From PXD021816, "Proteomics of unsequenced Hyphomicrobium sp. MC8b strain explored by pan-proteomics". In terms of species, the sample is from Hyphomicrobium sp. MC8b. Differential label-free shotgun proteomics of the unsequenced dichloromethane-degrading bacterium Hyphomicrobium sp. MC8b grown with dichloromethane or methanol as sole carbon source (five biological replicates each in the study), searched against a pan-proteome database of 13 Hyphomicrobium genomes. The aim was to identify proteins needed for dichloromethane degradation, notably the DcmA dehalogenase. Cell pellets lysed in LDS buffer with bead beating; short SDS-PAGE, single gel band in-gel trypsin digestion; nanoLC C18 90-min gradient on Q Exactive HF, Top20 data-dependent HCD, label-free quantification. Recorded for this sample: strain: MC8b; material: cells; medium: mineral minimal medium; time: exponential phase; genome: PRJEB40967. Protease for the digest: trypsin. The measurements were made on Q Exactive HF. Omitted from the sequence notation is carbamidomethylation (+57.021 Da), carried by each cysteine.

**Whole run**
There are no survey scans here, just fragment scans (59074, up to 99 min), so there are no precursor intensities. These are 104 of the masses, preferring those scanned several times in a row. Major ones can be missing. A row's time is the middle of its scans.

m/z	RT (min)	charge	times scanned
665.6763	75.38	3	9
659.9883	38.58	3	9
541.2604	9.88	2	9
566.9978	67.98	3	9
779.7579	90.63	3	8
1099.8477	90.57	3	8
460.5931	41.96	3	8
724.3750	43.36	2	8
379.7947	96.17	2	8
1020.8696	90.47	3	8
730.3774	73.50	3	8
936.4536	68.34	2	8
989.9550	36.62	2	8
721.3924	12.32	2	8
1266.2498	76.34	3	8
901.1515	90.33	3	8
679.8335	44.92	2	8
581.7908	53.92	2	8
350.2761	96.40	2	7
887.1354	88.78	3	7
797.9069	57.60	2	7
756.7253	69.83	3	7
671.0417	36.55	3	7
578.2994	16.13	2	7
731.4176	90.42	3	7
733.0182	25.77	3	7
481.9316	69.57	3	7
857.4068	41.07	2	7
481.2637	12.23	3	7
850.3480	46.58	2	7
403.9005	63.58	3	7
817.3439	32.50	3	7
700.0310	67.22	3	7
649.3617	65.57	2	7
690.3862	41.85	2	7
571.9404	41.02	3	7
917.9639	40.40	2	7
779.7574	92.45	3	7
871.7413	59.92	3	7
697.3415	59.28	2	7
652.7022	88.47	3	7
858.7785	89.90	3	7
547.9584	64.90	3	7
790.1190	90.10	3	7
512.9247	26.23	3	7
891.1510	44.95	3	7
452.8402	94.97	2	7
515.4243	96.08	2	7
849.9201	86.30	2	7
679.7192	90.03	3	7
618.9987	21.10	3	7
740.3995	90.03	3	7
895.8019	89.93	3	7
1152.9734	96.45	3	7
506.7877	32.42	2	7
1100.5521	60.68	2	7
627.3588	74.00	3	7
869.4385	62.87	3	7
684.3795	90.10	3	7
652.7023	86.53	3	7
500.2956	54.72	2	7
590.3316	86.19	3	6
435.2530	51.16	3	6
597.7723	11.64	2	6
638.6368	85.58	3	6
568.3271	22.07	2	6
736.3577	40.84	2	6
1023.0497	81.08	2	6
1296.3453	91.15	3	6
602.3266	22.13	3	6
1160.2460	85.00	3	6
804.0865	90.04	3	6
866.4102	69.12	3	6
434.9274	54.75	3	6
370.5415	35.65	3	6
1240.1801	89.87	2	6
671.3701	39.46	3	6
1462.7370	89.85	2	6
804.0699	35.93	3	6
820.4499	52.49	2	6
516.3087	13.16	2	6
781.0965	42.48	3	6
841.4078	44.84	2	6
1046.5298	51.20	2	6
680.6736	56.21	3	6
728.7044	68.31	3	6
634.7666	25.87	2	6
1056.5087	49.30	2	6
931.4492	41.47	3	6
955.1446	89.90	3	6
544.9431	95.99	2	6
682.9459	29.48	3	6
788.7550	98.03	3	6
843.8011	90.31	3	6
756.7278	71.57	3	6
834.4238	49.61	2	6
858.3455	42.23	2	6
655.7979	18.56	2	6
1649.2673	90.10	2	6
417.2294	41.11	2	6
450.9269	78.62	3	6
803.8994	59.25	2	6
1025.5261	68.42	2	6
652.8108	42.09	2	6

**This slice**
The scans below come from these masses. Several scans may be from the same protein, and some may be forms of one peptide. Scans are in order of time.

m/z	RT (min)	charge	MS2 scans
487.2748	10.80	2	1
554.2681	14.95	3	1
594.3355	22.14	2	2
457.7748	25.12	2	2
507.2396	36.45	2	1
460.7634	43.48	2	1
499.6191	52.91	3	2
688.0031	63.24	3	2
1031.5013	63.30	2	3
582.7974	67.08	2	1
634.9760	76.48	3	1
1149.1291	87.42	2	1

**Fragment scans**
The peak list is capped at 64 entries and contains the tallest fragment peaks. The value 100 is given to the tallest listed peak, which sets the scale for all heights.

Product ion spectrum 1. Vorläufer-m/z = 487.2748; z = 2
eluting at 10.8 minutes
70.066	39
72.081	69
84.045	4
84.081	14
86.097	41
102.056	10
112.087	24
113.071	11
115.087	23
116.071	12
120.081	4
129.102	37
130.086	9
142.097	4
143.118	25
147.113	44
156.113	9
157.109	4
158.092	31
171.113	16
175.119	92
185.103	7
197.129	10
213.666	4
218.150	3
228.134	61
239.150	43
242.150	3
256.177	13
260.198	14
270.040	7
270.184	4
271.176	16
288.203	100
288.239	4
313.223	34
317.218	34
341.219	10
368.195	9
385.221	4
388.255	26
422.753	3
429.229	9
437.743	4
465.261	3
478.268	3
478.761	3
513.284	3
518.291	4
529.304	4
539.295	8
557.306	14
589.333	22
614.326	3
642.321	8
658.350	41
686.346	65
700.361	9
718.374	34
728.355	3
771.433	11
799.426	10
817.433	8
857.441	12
Interpretation: VREATELR
Posterior probability: 0.99
From: Protein HflC (SAMN04488557_2655, A0A1I7NPX8, Hyphomicrobium facile)
Marked peaks:
70.066	39 (none)
72.081	69 (V immonium)
84.045	4 (E-H2O immonium)
84.081	14 (none)
86.097	41 (L/I immonium)
102.056	10 (E immonium)
112.087	24 (R-NH3 immonium)
113.071	11 (none)
115.087	23 (none)
116.071	12 (none)
120.081	4 (none)
129.102	37 (none)
130.086	9 (none)
142.097	4 (none)
143.118	25 (none)
147.113	44 (none)
156.113	9 (none)
157.109	4 (y(1)-H2O)
158.092	31 (y(1)-NH3)
171.113	16 (none)
175.119	92 (y(1))
185.103	7 (none)
197.129	10 (none)
213.666	4 (none)
218.150	3 (none)
228.134	61 (none)
239.150	43 (b(2)-NH3)
242.150	3 (none)
256.177	13 (b(2))
260.198	14 (none)
270.040	7 (none)
270.184	4 (none)
271.176	16 (y(2)-NH3)
288.203	100 (y(2))
288.239	4 (none)
313.223	34 (none)
317.218	34 (none)
341.219	10 (none)
368.195	9 (b(3)-NH3)
385.221	4 (b(3))
388.255	26 (none)
422.753	3 (none)
429.229	9 (y(7)-NH3(2+))
437.743	4 (y(7)(2+))
465.261	3 (none)
478.268	3 (prec-H2O(2+))
478.761	3 (prec-NH3(2+))
513.284	3 (none)
518.291	4 (y(4))
529.304	4 (none)
539.295	8 (b(5)-H2O)
557.306	14 (b(5))
589.333	22 (y(5))
614.326	3 (none)
642.321	8 (none)
658.350	41 (a(6))
686.346	65 (b(6))
700.361	9 (y(6)-H2O)
718.374	34 (y(6))
728.355	3 (none)
771.433	11 (a(7))
799.426	10 (b(7))
817.433	8 (none)
857.441	12 (y(7)-NH3)

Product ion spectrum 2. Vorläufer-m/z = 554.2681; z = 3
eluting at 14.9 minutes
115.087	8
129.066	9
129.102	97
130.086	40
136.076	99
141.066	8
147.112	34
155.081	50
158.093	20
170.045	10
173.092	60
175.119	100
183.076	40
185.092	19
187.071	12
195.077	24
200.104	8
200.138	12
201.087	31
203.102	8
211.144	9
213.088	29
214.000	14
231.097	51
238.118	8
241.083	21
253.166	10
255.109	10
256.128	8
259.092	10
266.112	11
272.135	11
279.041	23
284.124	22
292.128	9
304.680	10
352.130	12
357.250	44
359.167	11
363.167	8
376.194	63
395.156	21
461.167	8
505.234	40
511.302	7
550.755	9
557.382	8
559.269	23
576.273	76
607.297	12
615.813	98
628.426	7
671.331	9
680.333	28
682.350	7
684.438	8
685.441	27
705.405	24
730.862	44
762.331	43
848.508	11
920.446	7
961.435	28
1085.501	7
Interpretation: EATELRAQGEAESNR
Posterior probability: 0.99
From: Protein HflC (SAMN04488557_2655, A0A1I7NPX8, Hyphomicrobium facile)
Marked peaks:
115.087	8 (none)
129.066	9 (none)
129.102	97 (none)
130.086	40 (none)
136.076	99 (none)
141.066	8 (none)
147.112	34 (none)
155.081	50 (none)
158.093	20 (y(1)-NH3)
170.045	10 (none)
173.092	60 (a(2))
175.119	100 (y(1))
183.076	40 (b(2)-H2O)
185.092	19 (none)
187.071	12 (GE internal)
195.077	24 (none)
200.104	8 (AQ internal)
200.138	12 (none)
201.087	31 (b(2))
203.102	8 (TE-CO internal)
211.144	9 (none)
213.088	29 (TE-H2O internal)
214.000	14 (none)
231.097	51 (TE internal)
238.118	8 (none)
241.083	21 (none)
253.166	10 (none)
255.109	10 (none)
256.128	8 (none)
259.092	10 (none)
266.112	11 (none)
272.135	11 (y(2)-NH3)
279.041	23 (none)
284.124	22 (b(3)-H2O)
292.128	9 (none)
304.680	10 (none)
352.130	12 (none)
357.250	44 (none)
359.167	11 (y(3)-NH3)
363.167	8 (none)
376.194	63 (y(3))
395.156	21 (none)
461.167	8 (none)
505.234	40 (y(4))
511.302	7 (none)
550.755	9 (y(10)-NH3(2+))
557.382	8 (none)
559.269	23 (y(10)(2+))
576.273	76 (y(5))
607.297	12 (y(11)-NH3(2+))
615.813	98 (y(11)(2+))
628.426	7 (none)
671.331	9 (y(12)-H2O(2+))
680.333	28 (y(12)(2+))
682.350	7 (b(6)-H2O)
684.438	8 (none)
685.441	27 (none)
705.405	24 (none)
730.862	44 (y(13)(2+))
762.331	43 (y(7))
848.508	11 (none)
920.446	7 (none)
961.435	28 (y(9))
1085.501	7 (none)

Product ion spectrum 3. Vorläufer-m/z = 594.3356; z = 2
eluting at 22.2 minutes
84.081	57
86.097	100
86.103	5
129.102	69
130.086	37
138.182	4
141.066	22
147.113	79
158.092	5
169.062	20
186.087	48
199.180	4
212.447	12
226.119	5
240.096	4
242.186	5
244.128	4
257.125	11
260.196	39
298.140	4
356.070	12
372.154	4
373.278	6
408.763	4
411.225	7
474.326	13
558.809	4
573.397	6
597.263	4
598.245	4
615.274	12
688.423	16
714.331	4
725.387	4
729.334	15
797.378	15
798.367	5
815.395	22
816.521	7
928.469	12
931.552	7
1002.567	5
Interpretation: ANADKDVTIIK
Posterior probability: 0.99
From: Protein HflC (SAMN04488557_2655, A0A1I7NPX8, Hyphomicrobium facile)
Marked peaks:
84.081	57 (K-NH3 immonium)
86.097	100 (L/I immonium)
86.103	5 (none)
129.102	69 (y(1)-H2O)
130.086	37 (y(1)-NH3)
138.182	4 (none)
141.066	22 (none)
147.113	79 (y(1))
158.092	5 (a(2))
169.062	20 (b(2)-NH3)
186.087	48 (b(2))
199.180	4 (none)
212.447	12 (none)
226.119	5 (none)
240.096	4 (b(3)-NH3)
242.186	5 (y(2)-H2O)
244.128	4 (DK internal)
257.125	11 (b(3))
260.196	39 (y(2))
298.140	4 (none)
356.070	12 (none)
372.154	4 (b(4))
373.278	6 (y(3))
408.763	4 (y(7)(2+))
411.225	7 (none)
474.326	13 (y(4))
558.809	4 (y(10)(2+))
573.397	6 (y(5))
597.263	4 (b(6)-H2O)
598.245	4 (b(6)-NH3)
615.274	12 (b(6))
688.423	16 (y(6))
714.331	4 (b(7))
725.387	4 (none)
729.334	15 (none)
797.378	15 (b(8)-H2O)
798.367	5 (b(8)-NH3)
815.395	22 (b(8))
816.521	7 (y(7))
928.469	12 (b(9))
931.552	7 (y(8))
1002.567	5 (y(9))

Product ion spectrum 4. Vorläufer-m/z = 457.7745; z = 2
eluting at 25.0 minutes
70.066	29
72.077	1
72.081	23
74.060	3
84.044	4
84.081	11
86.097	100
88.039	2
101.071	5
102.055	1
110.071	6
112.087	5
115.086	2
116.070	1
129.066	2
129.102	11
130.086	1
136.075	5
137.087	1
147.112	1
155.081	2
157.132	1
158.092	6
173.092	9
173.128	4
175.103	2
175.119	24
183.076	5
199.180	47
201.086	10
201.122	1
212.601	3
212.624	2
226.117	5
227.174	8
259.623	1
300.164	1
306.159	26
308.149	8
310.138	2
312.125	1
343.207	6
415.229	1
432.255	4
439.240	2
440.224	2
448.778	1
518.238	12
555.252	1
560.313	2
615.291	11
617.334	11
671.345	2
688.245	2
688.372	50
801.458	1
Interpretation: LLAGQSGLR
Posterior probability: 0.99
From: 3-oxoacyl-[acyl-carrier-protein] synthase 2 (HYPDE_26548, N0BA67, Hyphomicrobium denitrificans)
Marked peaks:
70.066	29 (none)
72.077	1 (none)
72.081	23 (none)
74.060	3 (none)
84.044	4 (Q-NH3 immonium)
84.081	11 (none)
86.097	100 (L/I immonium)
88.039	2 (none)
101.071	5 (Q immonium)
102.055	1 (none)
110.071	6 (none)
112.087	5 (R-NH3 immonium)
115.086	2 (none)
116.070	1 (none)
129.066	2 (AG internal)
129.102	11 (none)
130.086	1 (none)
136.075	5 (none)
137.087	1 (none)
147.112	1 (none)
155.081	2 (none)
157.132	1 (none)
158.092	6 (y(1)-NH3)
173.092	9 (none)
173.128	4 (none)
175.103	2 (none)
175.119	24 (y(1))
183.076	5 (none)
199.180	47 (a(2))
201.086	10 (none)
201.122	1 (none)
212.601	3 (none)
212.624	2 (none)
226.117	5 (none)
227.174	8 (b(2))
259.623	1 (none)
300.164	1 (y(6)-H2O(2+))
306.159	26 (none)
308.149	8 (none)
310.138	2 (none)
312.125	1 (none)
343.207	6 (none)
415.229	1 (y(4)-NH3)
432.255	4 (y(4))
439.240	2 (none)
440.224	2 (none)
448.778	1 (none)
518.238	12 (none)
555.252	1 (none)
560.313	2 (y(5))
615.291	11 (none)
617.334	11 (y(6))
671.345	2 (y(7)-NH3)
688.245	2 (none)
688.372	50 (y(7))
801.458	1 (y(8))

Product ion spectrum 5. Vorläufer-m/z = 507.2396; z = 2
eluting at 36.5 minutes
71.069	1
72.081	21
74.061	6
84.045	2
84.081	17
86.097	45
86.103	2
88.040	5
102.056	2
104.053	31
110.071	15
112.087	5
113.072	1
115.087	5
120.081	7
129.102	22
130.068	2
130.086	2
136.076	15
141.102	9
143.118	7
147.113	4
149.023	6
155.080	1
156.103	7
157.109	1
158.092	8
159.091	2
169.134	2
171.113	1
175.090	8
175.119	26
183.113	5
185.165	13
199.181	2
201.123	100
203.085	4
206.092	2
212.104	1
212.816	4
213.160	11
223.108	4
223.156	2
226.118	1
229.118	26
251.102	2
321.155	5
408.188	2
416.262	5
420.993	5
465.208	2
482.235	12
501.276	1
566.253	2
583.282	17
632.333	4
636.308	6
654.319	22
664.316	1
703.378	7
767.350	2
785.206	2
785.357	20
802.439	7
Interpretation: unassigned

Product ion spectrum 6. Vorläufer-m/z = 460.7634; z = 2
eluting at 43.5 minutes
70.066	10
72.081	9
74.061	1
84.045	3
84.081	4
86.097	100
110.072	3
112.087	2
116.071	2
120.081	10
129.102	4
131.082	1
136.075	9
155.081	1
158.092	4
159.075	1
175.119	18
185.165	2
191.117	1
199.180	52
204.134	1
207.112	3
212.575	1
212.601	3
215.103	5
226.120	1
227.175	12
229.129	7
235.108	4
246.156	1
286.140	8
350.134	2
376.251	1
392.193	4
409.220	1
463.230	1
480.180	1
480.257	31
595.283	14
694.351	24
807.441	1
Interpretation: LIVDAYAR
Posterior probability: 0.99
From: Protein HflC (SAMN04488557_2655, A0A1I7NPX8, Hyphomicrobium facile)
Marked peaks:
70.066	10 (none)
72.081	9 (V immonium)
74.061	1 (none)
84.045	3 (none)
84.081	4 (none)
86.097	100 (L/I immonium)
110.072	3 (none)
112.087	2 (R-NH3 immonium)
116.071	2 (none)
120.081	10 (none)
129.102	4 (none)
131.082	1 (none)
136.075	9 (Y immonium)
155.081	1 (none)
158.092	4 (y(1)-NH3)
159.075	1 (none)
175.119	18 (y(1))
185.165	2 (none)
191.117	1 (none)
199.180	52 (a(2))
204.134	1 (none)
207.112	3 (AY-CO internal)
212.575	1 (none)
212.601	3 (none)
215.103	5 (VD internal)
226.120	1 (none)
227.175	12 (b(2))
229.129	7 (y(2)-NH3)
235.108	4 (AY internal)
246.156	1 (y(2))
286.140	8 (VDA internal)
350.134	2 (DAY internal)
376.251	1 (none)
392.193	4 (y(3)-NH3)
409.220	1 (y(3))
463.230	1 (y(4)-NH3)
480.180	1 (none)
480.257	31 (y(4))
595.283	14 (y(5))
694.351	24 (y(6))
807.441	1 (y(7))

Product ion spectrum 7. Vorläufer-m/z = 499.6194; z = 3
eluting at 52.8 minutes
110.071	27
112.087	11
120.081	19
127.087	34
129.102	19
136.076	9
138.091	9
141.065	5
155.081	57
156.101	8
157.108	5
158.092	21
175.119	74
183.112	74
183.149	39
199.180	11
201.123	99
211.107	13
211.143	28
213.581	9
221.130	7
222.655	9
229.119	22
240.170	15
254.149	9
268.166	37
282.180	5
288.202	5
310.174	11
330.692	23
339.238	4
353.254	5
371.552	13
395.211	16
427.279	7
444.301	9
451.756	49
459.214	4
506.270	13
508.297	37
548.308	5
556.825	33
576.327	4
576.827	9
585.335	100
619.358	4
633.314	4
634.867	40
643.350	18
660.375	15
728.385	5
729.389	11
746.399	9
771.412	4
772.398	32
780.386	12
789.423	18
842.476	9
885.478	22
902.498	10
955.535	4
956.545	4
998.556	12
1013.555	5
Interpretation: EVVGPLIESEIRR
Posterior probability: 0.99
From: Protein HflC (SAMN04488557_2655, A0A1I7NPX8, Hyphomicrobium facile)
Marked peaks:
110.071	27 (none)
112.087	11 (R-NH3 immonium)
120.081	19 (none)
127.087	34 (GP-CO internal)
129.102	19 (none)
136.076	9 (none)
138.091	9 (none)
141.065	5 (none)
155.081	57 (GP internal)
156.101	8 (none)
157.108	5 (y(1)-H2O)
158.092	21 (y(1)-NH3)
175.119	74 (y(1))
183.112	74 (none)
183.149	39 (PL-CO internal)
199.180	11 (none)
201.123	99 (a(2))
211.107	13 (b(2)-H2O)
211.143	28 (PL internal)
213.581	9 (none)
221.130	7 (none)
222.655	9 (y(3)(2+))
229.119	22 (b(2))
240.170	15 (none)
254.149	9 (VGP internal)
268.166	37 (GPL internal)
282.180	5 (none)
288.202	5 (none)
310.174	11 (b(3)-H2O)
330.692	23 (y(5)(2+))
339.238	4 (none)
353.254	5 (none)
371.552	13 (none)
395.211	16 (y(6)(2+))
427.279	7 (y(3)-NH3)
444.301	9 (y(3))
451.756	49 (y(7)(2+))
459.214	4 (none)
506.270	13 (none)
508.297	37 (y(8)(2+))
548.308	5 (y(9)-NH3(2+))
556.825	33 (y(9)(2+))
576.327	4 (y(10)-H2O(2+))
576.827	9 (y(10)-NH3(2+))
585.335	100 (y(10)(2+))
619.358	4 (none)
633.314	4 (none)
634.867	40 (y(11)(2+))
643.350	18 (y(5)-NH3)
660.375	15 (y(5))
728.385	5 (none)
729.389	11 (none)
746.399	9 (none)
771.412	4 (y(6)-H2O)
772.398	32 (y(6)-NH3)
780.386	12 (none)
789.423	18 (y(6))
842.476	9 (none)
885.478	22 (y(7)-NH3)
902.498	10 (y(7))
955.535	4 (none)
956.545	4 (none)
998.556	12 (y(8)-NH3)
1013.555	5 (none)

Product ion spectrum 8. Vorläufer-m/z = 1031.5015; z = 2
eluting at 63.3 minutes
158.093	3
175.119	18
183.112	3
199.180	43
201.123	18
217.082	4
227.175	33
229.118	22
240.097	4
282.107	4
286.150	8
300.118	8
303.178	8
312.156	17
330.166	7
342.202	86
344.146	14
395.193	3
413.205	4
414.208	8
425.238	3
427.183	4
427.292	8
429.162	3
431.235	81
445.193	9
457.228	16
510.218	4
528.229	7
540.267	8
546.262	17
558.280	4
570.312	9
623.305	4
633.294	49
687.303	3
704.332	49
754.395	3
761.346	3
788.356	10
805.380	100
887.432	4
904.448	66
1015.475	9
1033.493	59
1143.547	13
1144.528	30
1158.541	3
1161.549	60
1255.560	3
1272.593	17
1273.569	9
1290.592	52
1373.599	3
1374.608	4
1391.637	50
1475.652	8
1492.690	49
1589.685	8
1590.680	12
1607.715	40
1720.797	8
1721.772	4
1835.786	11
Interpretation: ILDLDTTEQEVTASDQQR
Posterior probability: 0.99
From: Protein HflC (SAMN04488557_2655, A0A1I7NPX8, Hyphomicrobium facile)
Marked peaks:
158.093	3 (y(1)-NH3)
175.119	18 (y(1))
183.112	3 (VT-H2O internal)
199.180	43 (a(2))
201.123	18 (VT internal)
217.082	4 (DT internal)
227.175	33 (b(2))
229.118	22 (LD internal)
240.097	4 (none)
282.107	4 (none)
286.150	8 (y(2)-NH3)
300.118	8 (none)
303.178	8 (y(2))
312.156	17 (LDT-H2O internal)
330.166	7 (LDT internal)
342.202	86 (b(3))
344.146	14 (DLD internal)
395.193	3 (none)
413.205	4 (none)
414.208	8 (y(3)-NH3)
425.238	3 (none)
427.183	4 (none)
427.292	8 (none)
429.162	3 (none)
431.235	81 (y(3))
445.193	9 (DLDT internal)
457.228	16 (LDLD internal)
510.218	4 (none)
528.229	7 (none)
540.267	8 (none)
546.262	17 (y(4))
558.280	4 (none)
570.312	9 (b(5))
623.305	4 (none)
633.294	49 (y(5))
687.303	3 (y(6)-NH3)
704.332	49 (y(6))
754.395	3 (b(7)-H2O)
761.346	3 (none)
788.356	10 (y(7)-NH3)
805.380	100 (y(7))
887.432	4 (none)
904.448	66 (y(8))
1015.475	9 (y(9)-H2O)
1033.493	59 (y(9))
1143.547	13 (y(10)-H2O)
1144.528	30 (y(10)-NH3)
1158.541	3 (none)
1161.549	60 (y(10))
1255.560	3 (none)
1272.593	17 (none)
1273.569	9 (y(11)-NH3)
1290.592	52 (y(11))
1373.599	3 (none)
1374.608	4 (y(12)-NH3)
1391.637	50 (y(12))
1475.652	8 (y(13)-NH3)
1492.690	49 (y(13))
1589.685	8 (none)
1590.680	12 (y(14)-NH3)
1607.715	40 (y(14))
1720.797	8 (y(15))
1721.772	4 (none)
1835.786	11 (none)

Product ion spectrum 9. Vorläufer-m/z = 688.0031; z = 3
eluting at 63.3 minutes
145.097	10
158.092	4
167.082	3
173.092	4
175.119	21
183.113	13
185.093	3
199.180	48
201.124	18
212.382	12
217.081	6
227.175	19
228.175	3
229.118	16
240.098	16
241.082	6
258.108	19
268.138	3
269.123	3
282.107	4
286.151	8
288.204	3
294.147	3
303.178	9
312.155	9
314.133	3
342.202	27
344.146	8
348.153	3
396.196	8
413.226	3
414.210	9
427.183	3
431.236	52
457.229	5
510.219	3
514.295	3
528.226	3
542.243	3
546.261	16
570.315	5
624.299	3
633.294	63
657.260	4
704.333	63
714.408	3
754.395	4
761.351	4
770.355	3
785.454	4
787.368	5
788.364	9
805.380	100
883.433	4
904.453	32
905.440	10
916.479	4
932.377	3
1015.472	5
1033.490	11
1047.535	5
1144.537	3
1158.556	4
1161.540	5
The same neutral mass as scan 8, at another charge and at about the same time. Shared peaks include that scan's y(3), y(4), y(5), y(6), y(7), y(8), y(9) and y(10).
Interpretation: ILDLDTTEQEVTASDQQR
Posterior probability: 0.99
From: Protein HflC (SAMN04488557_2655, A0A1I7NPX8, Hyphomicrobium facile)
Marked peaks:
145.097	10 (TA-CO internal)
158.092	4 (y(1)-NH3)
167.082	3 (none)
173.092	4 (TA internal)
175.119	21 (y(1))
183.113	13 (VT-H2O internal)
185.093	3 (none)
199.180	48 (a(2))
201.124	18 (VT internal)
212.382	12 (none)
217.081	6 (DT internal)
227.175	19 (b(2))
228.175	3 (b(2) isotope)
229.118	16 (LD internal)
240.098	16 (EQ-H2O internal)
241.082	6 (none)
258.108	19 (EQ internal)
268.138	3 (none)
269.123	3 (none)
282.107	4 (none)
286.151	8 (y(2)-NH3)
288.204	3 (none)
294.147	3 (none)
303.178	9 (y(2))
312.155	9 (none)
314.133	3 (none)
342.202	27 (b(3))
344.146	8 (DLD internal)
348.153	3 (none)
396.196	8 (none)
413.226	3 (y(3)-H2O)
414.210	9 (y(3)-NH3)
427.183	3 (none)
431.236	52 (y(3))
457.229	5 (LDLD internal)
510.219	3 (none)
514.295	3 (none)
528.226	3 (none)
542.243	3 (none)
546.261	16 (y(4))
570.315	5 (b(5))
624.299	3 (none)
633.294	63 (y(5))
657.260	4 (none)
704.333	63 (y(6))
714.408	3 (none)
754.395	4 (b(7)-H2O)
761.351	4 (none)
770.355	3 (none)
785.454	4 (none)
787.368	5 (y(7)-H2O)
788.364	9 (none)
805.380	100 (y(7))
883.433	4 (b(8)-H2O)
904.453	32 (y(8))
905.440	10 (none)
916.479	4 (none)
932.377	3 (none)
1015.472	5 (y(9)-H2O)
1033.490	11 (y(9))
1047.535	5 (none)
1144.537	3 (none)
1158.556	4 (b(10))
1161.540	5 (y(10))

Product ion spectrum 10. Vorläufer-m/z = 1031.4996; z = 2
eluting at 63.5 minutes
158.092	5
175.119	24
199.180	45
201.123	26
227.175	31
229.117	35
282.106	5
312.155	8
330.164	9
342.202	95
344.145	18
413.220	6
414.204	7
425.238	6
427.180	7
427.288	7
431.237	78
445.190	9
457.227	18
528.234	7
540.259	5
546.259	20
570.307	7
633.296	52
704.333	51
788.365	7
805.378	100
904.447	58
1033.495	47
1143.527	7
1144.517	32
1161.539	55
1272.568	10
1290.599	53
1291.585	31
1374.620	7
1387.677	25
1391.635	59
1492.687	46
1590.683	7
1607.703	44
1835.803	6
Same neutral mass as scan 9, in a different charge state and at about the same time. Shared peaks include that scan's y(3), y(4), y(5), y(6), y(7), y(8), y(9) and y(10).
Interpretation: ILDLDTTEQEVTASDQQR
Posterior probability: 0.99
From: Protein HflC (SAMN04488557_2655, A0A1I7NPX8, Hyphomicrobium facile)
Marked peaks:
158.092	5 (y(1)-NH3)
175.119	24 (y(1))
199.180	45 (a(2))
201.123	26 (VT internal)
227.175	31 (b(2))
229.117	35 (LD internal)
282.106	5 (none)
312.155	8 (LDT-H2O internal)
330.164	9 (LDT internal)
342.202	95 (b(3))
344.145	18 (DLD internal)
413.220	6 (none)
414.204	7 (y(3)-NH3)
425.238	6 (none)
427.180	7 (none)
427.288	7 (none)
431.237	78 (y(3))
445.190	9 (DLDT internal)
457.227	18 (LDLD internal)
528.234	7 (none)
540.259	5 (none)
546.259	20 (y(4))
570.307	7 (b(5))
633.296	52 (y(5))
704.333	51 (y(6))
788.365	7 (y(7)-NH3)
805.378	100 (y(7))
904.447	58 (y(8))
1033.495	47 (y(9))
1143.527	7 (y(10)-H2O)
1144.517	32 (y(10)-NH3)
1161.539	55 (y(10))
1272.568	10 (y(11)-H2O)
1290.599	53 (y(11))
1291.585	31 (none)
1374.620	7 (y(12)-NH3)
1387.677	25 (none)
1391.635	59 (y(12))
1492.687	46 (y(13))
1590.683	7 (y(14)-NH3)
1607.703	44 (y(14))
1835.803	6 (y(16))

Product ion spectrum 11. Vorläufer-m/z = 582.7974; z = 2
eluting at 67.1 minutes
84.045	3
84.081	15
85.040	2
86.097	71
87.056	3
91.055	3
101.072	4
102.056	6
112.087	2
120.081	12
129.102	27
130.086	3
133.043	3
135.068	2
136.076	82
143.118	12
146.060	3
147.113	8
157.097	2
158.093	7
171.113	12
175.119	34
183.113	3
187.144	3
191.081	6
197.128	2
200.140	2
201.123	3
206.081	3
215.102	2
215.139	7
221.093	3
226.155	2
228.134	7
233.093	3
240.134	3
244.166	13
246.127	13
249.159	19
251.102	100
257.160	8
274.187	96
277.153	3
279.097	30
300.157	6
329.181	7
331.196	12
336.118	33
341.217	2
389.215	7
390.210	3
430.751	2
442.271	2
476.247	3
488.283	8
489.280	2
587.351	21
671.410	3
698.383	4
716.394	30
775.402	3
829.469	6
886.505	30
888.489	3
Interpretation: DYGLEVVDVR
Posterior probability: 0.99
From: Protein HflC (SAMN04488557_2655, A0A1I7NPX8, Hyphomicrobium facile)
Marked peaks:
84.045	3 (E-H2O immonium)
84.081	15 (none)
85.040	2 (none)
86.097	71 (L/I immonium)
87.056	3 (none)
91.055	3 (none)
101.072	4 (none)
102.056	6 (E immonium)
112.087	2 (R-NH3 immonium)
120.081	12 (none)
129.102	27 (none)
130.086	3 (none)
133.043	3 (none)
135.068	2 (none)
136.076	82 (Y immonium)
143.118	12 (GL-CO internal)
146.060	3 (none)
147.113	8 (none)
157.097	2 (none)
158.093	7 (y(1)-NH3)
171.113	12 (GL internal)
175.119	34 (y(1))
183.113	3 (none)
187.144	3 (none)
191.081	6 (none)
197.128	2 (none)
200.140	2 (none)
201.123	3 (none)
206.081	3 (none)
215.102	2 (VD internal)
215.139	7 (none)
221.093	3 (YG internal)
226.155	2 (none)
228.134	7 (none)
233.093	3 (none)
240.134	3 (none)
244.166	13 (none)
246.127	13 (none)
249.159	19 (none)
251.102	100 (a(2))
257.160	8 (y(2)-NH3)
274.187	96 (y(2))
277.153	3 (none)
279.097	30 (b(2))
300.157	6 (GLE internal)
329.181	7 (none)
331.196	12 (none)
336.118	33 (b(3))
341.217	2 (none)
389.215	7 (y(3))
390.210	3 (none)
430.751	2 (none)
442.271	2 (none)
476.247	3 (none)
488.283	8 (y(4))
489.280	2 (none)
587.351	21 (y(5))
671.410	3 (none)
698.383	4 (y(6)-H2O)
716.394	30 (y(6))
775.402	3 (none)
829.469	6 (y(7))
886.505	30 (y(8))
888.489	3 (none)

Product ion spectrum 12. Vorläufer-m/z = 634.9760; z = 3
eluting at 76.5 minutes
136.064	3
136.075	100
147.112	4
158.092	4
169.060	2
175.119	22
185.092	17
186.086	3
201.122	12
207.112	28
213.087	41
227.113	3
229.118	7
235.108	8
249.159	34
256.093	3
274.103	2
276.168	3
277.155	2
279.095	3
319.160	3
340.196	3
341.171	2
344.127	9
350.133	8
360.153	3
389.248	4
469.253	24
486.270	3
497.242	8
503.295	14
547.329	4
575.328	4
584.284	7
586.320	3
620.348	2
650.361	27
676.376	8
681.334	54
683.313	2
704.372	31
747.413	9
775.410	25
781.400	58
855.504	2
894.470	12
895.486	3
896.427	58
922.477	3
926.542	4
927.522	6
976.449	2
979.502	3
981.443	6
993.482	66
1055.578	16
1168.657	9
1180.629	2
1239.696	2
Interpretation: no peptide assigned

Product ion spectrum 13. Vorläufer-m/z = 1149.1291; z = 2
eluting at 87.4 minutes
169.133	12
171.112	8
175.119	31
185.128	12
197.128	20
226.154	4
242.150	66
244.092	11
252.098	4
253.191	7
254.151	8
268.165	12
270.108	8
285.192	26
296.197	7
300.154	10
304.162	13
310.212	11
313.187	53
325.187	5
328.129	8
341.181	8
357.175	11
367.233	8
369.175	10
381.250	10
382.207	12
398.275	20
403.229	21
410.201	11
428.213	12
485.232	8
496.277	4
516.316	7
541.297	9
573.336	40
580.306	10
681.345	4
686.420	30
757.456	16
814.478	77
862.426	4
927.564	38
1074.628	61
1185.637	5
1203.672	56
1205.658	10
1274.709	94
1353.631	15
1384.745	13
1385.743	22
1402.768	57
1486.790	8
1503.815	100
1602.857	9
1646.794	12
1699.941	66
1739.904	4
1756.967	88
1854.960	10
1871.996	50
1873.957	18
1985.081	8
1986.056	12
Interpretation: unassigned

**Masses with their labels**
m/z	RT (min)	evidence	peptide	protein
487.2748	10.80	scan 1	VREATELR	Protein HflC (A0A1I7NPX8)
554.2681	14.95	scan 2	EATELRAQGEAESNR	Protein HflC (A0A1I7NPX8)
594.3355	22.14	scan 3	ANADKDVTIIK	Protein HflC (A0A1I7NPX8)
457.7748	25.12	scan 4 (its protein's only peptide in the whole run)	LLAGQSGLR	3-oxoacyl-[acyl-carrier-protein] synthase 2 (N0BA67) (rests on one peptide)
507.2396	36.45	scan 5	unknown	-
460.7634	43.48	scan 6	LIVDAYAR	Protein HflC (A0A1I7NPX8)
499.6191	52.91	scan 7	EVVGPLIESEIRR	Protein HflC (A0A1I7NPX8)
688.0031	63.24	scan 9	ILDLDTTEQEVTASDQQR	Protein HflC (A0A1I7NPX8)
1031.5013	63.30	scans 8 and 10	ILDLDTTEQEVTASDQQR	Protein HflC (A0A1I7NPX8)
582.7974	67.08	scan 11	DYGLEVVDVR	Protein HflC (A0A1I7NPX8)
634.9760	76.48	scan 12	unknown	-
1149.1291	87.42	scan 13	unknown	-

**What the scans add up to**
- Scans 1, 2, 3, 6, 7, 8, 9, 10 and 11: 7 peptides of Protein HflC (SAMN04488557_2655, A0A1I7NPX8, Hyphomicrobium facile). These scans cover residues 66-91, 112-124, 156-165, 188-204 and 207-217 of its 299 residues.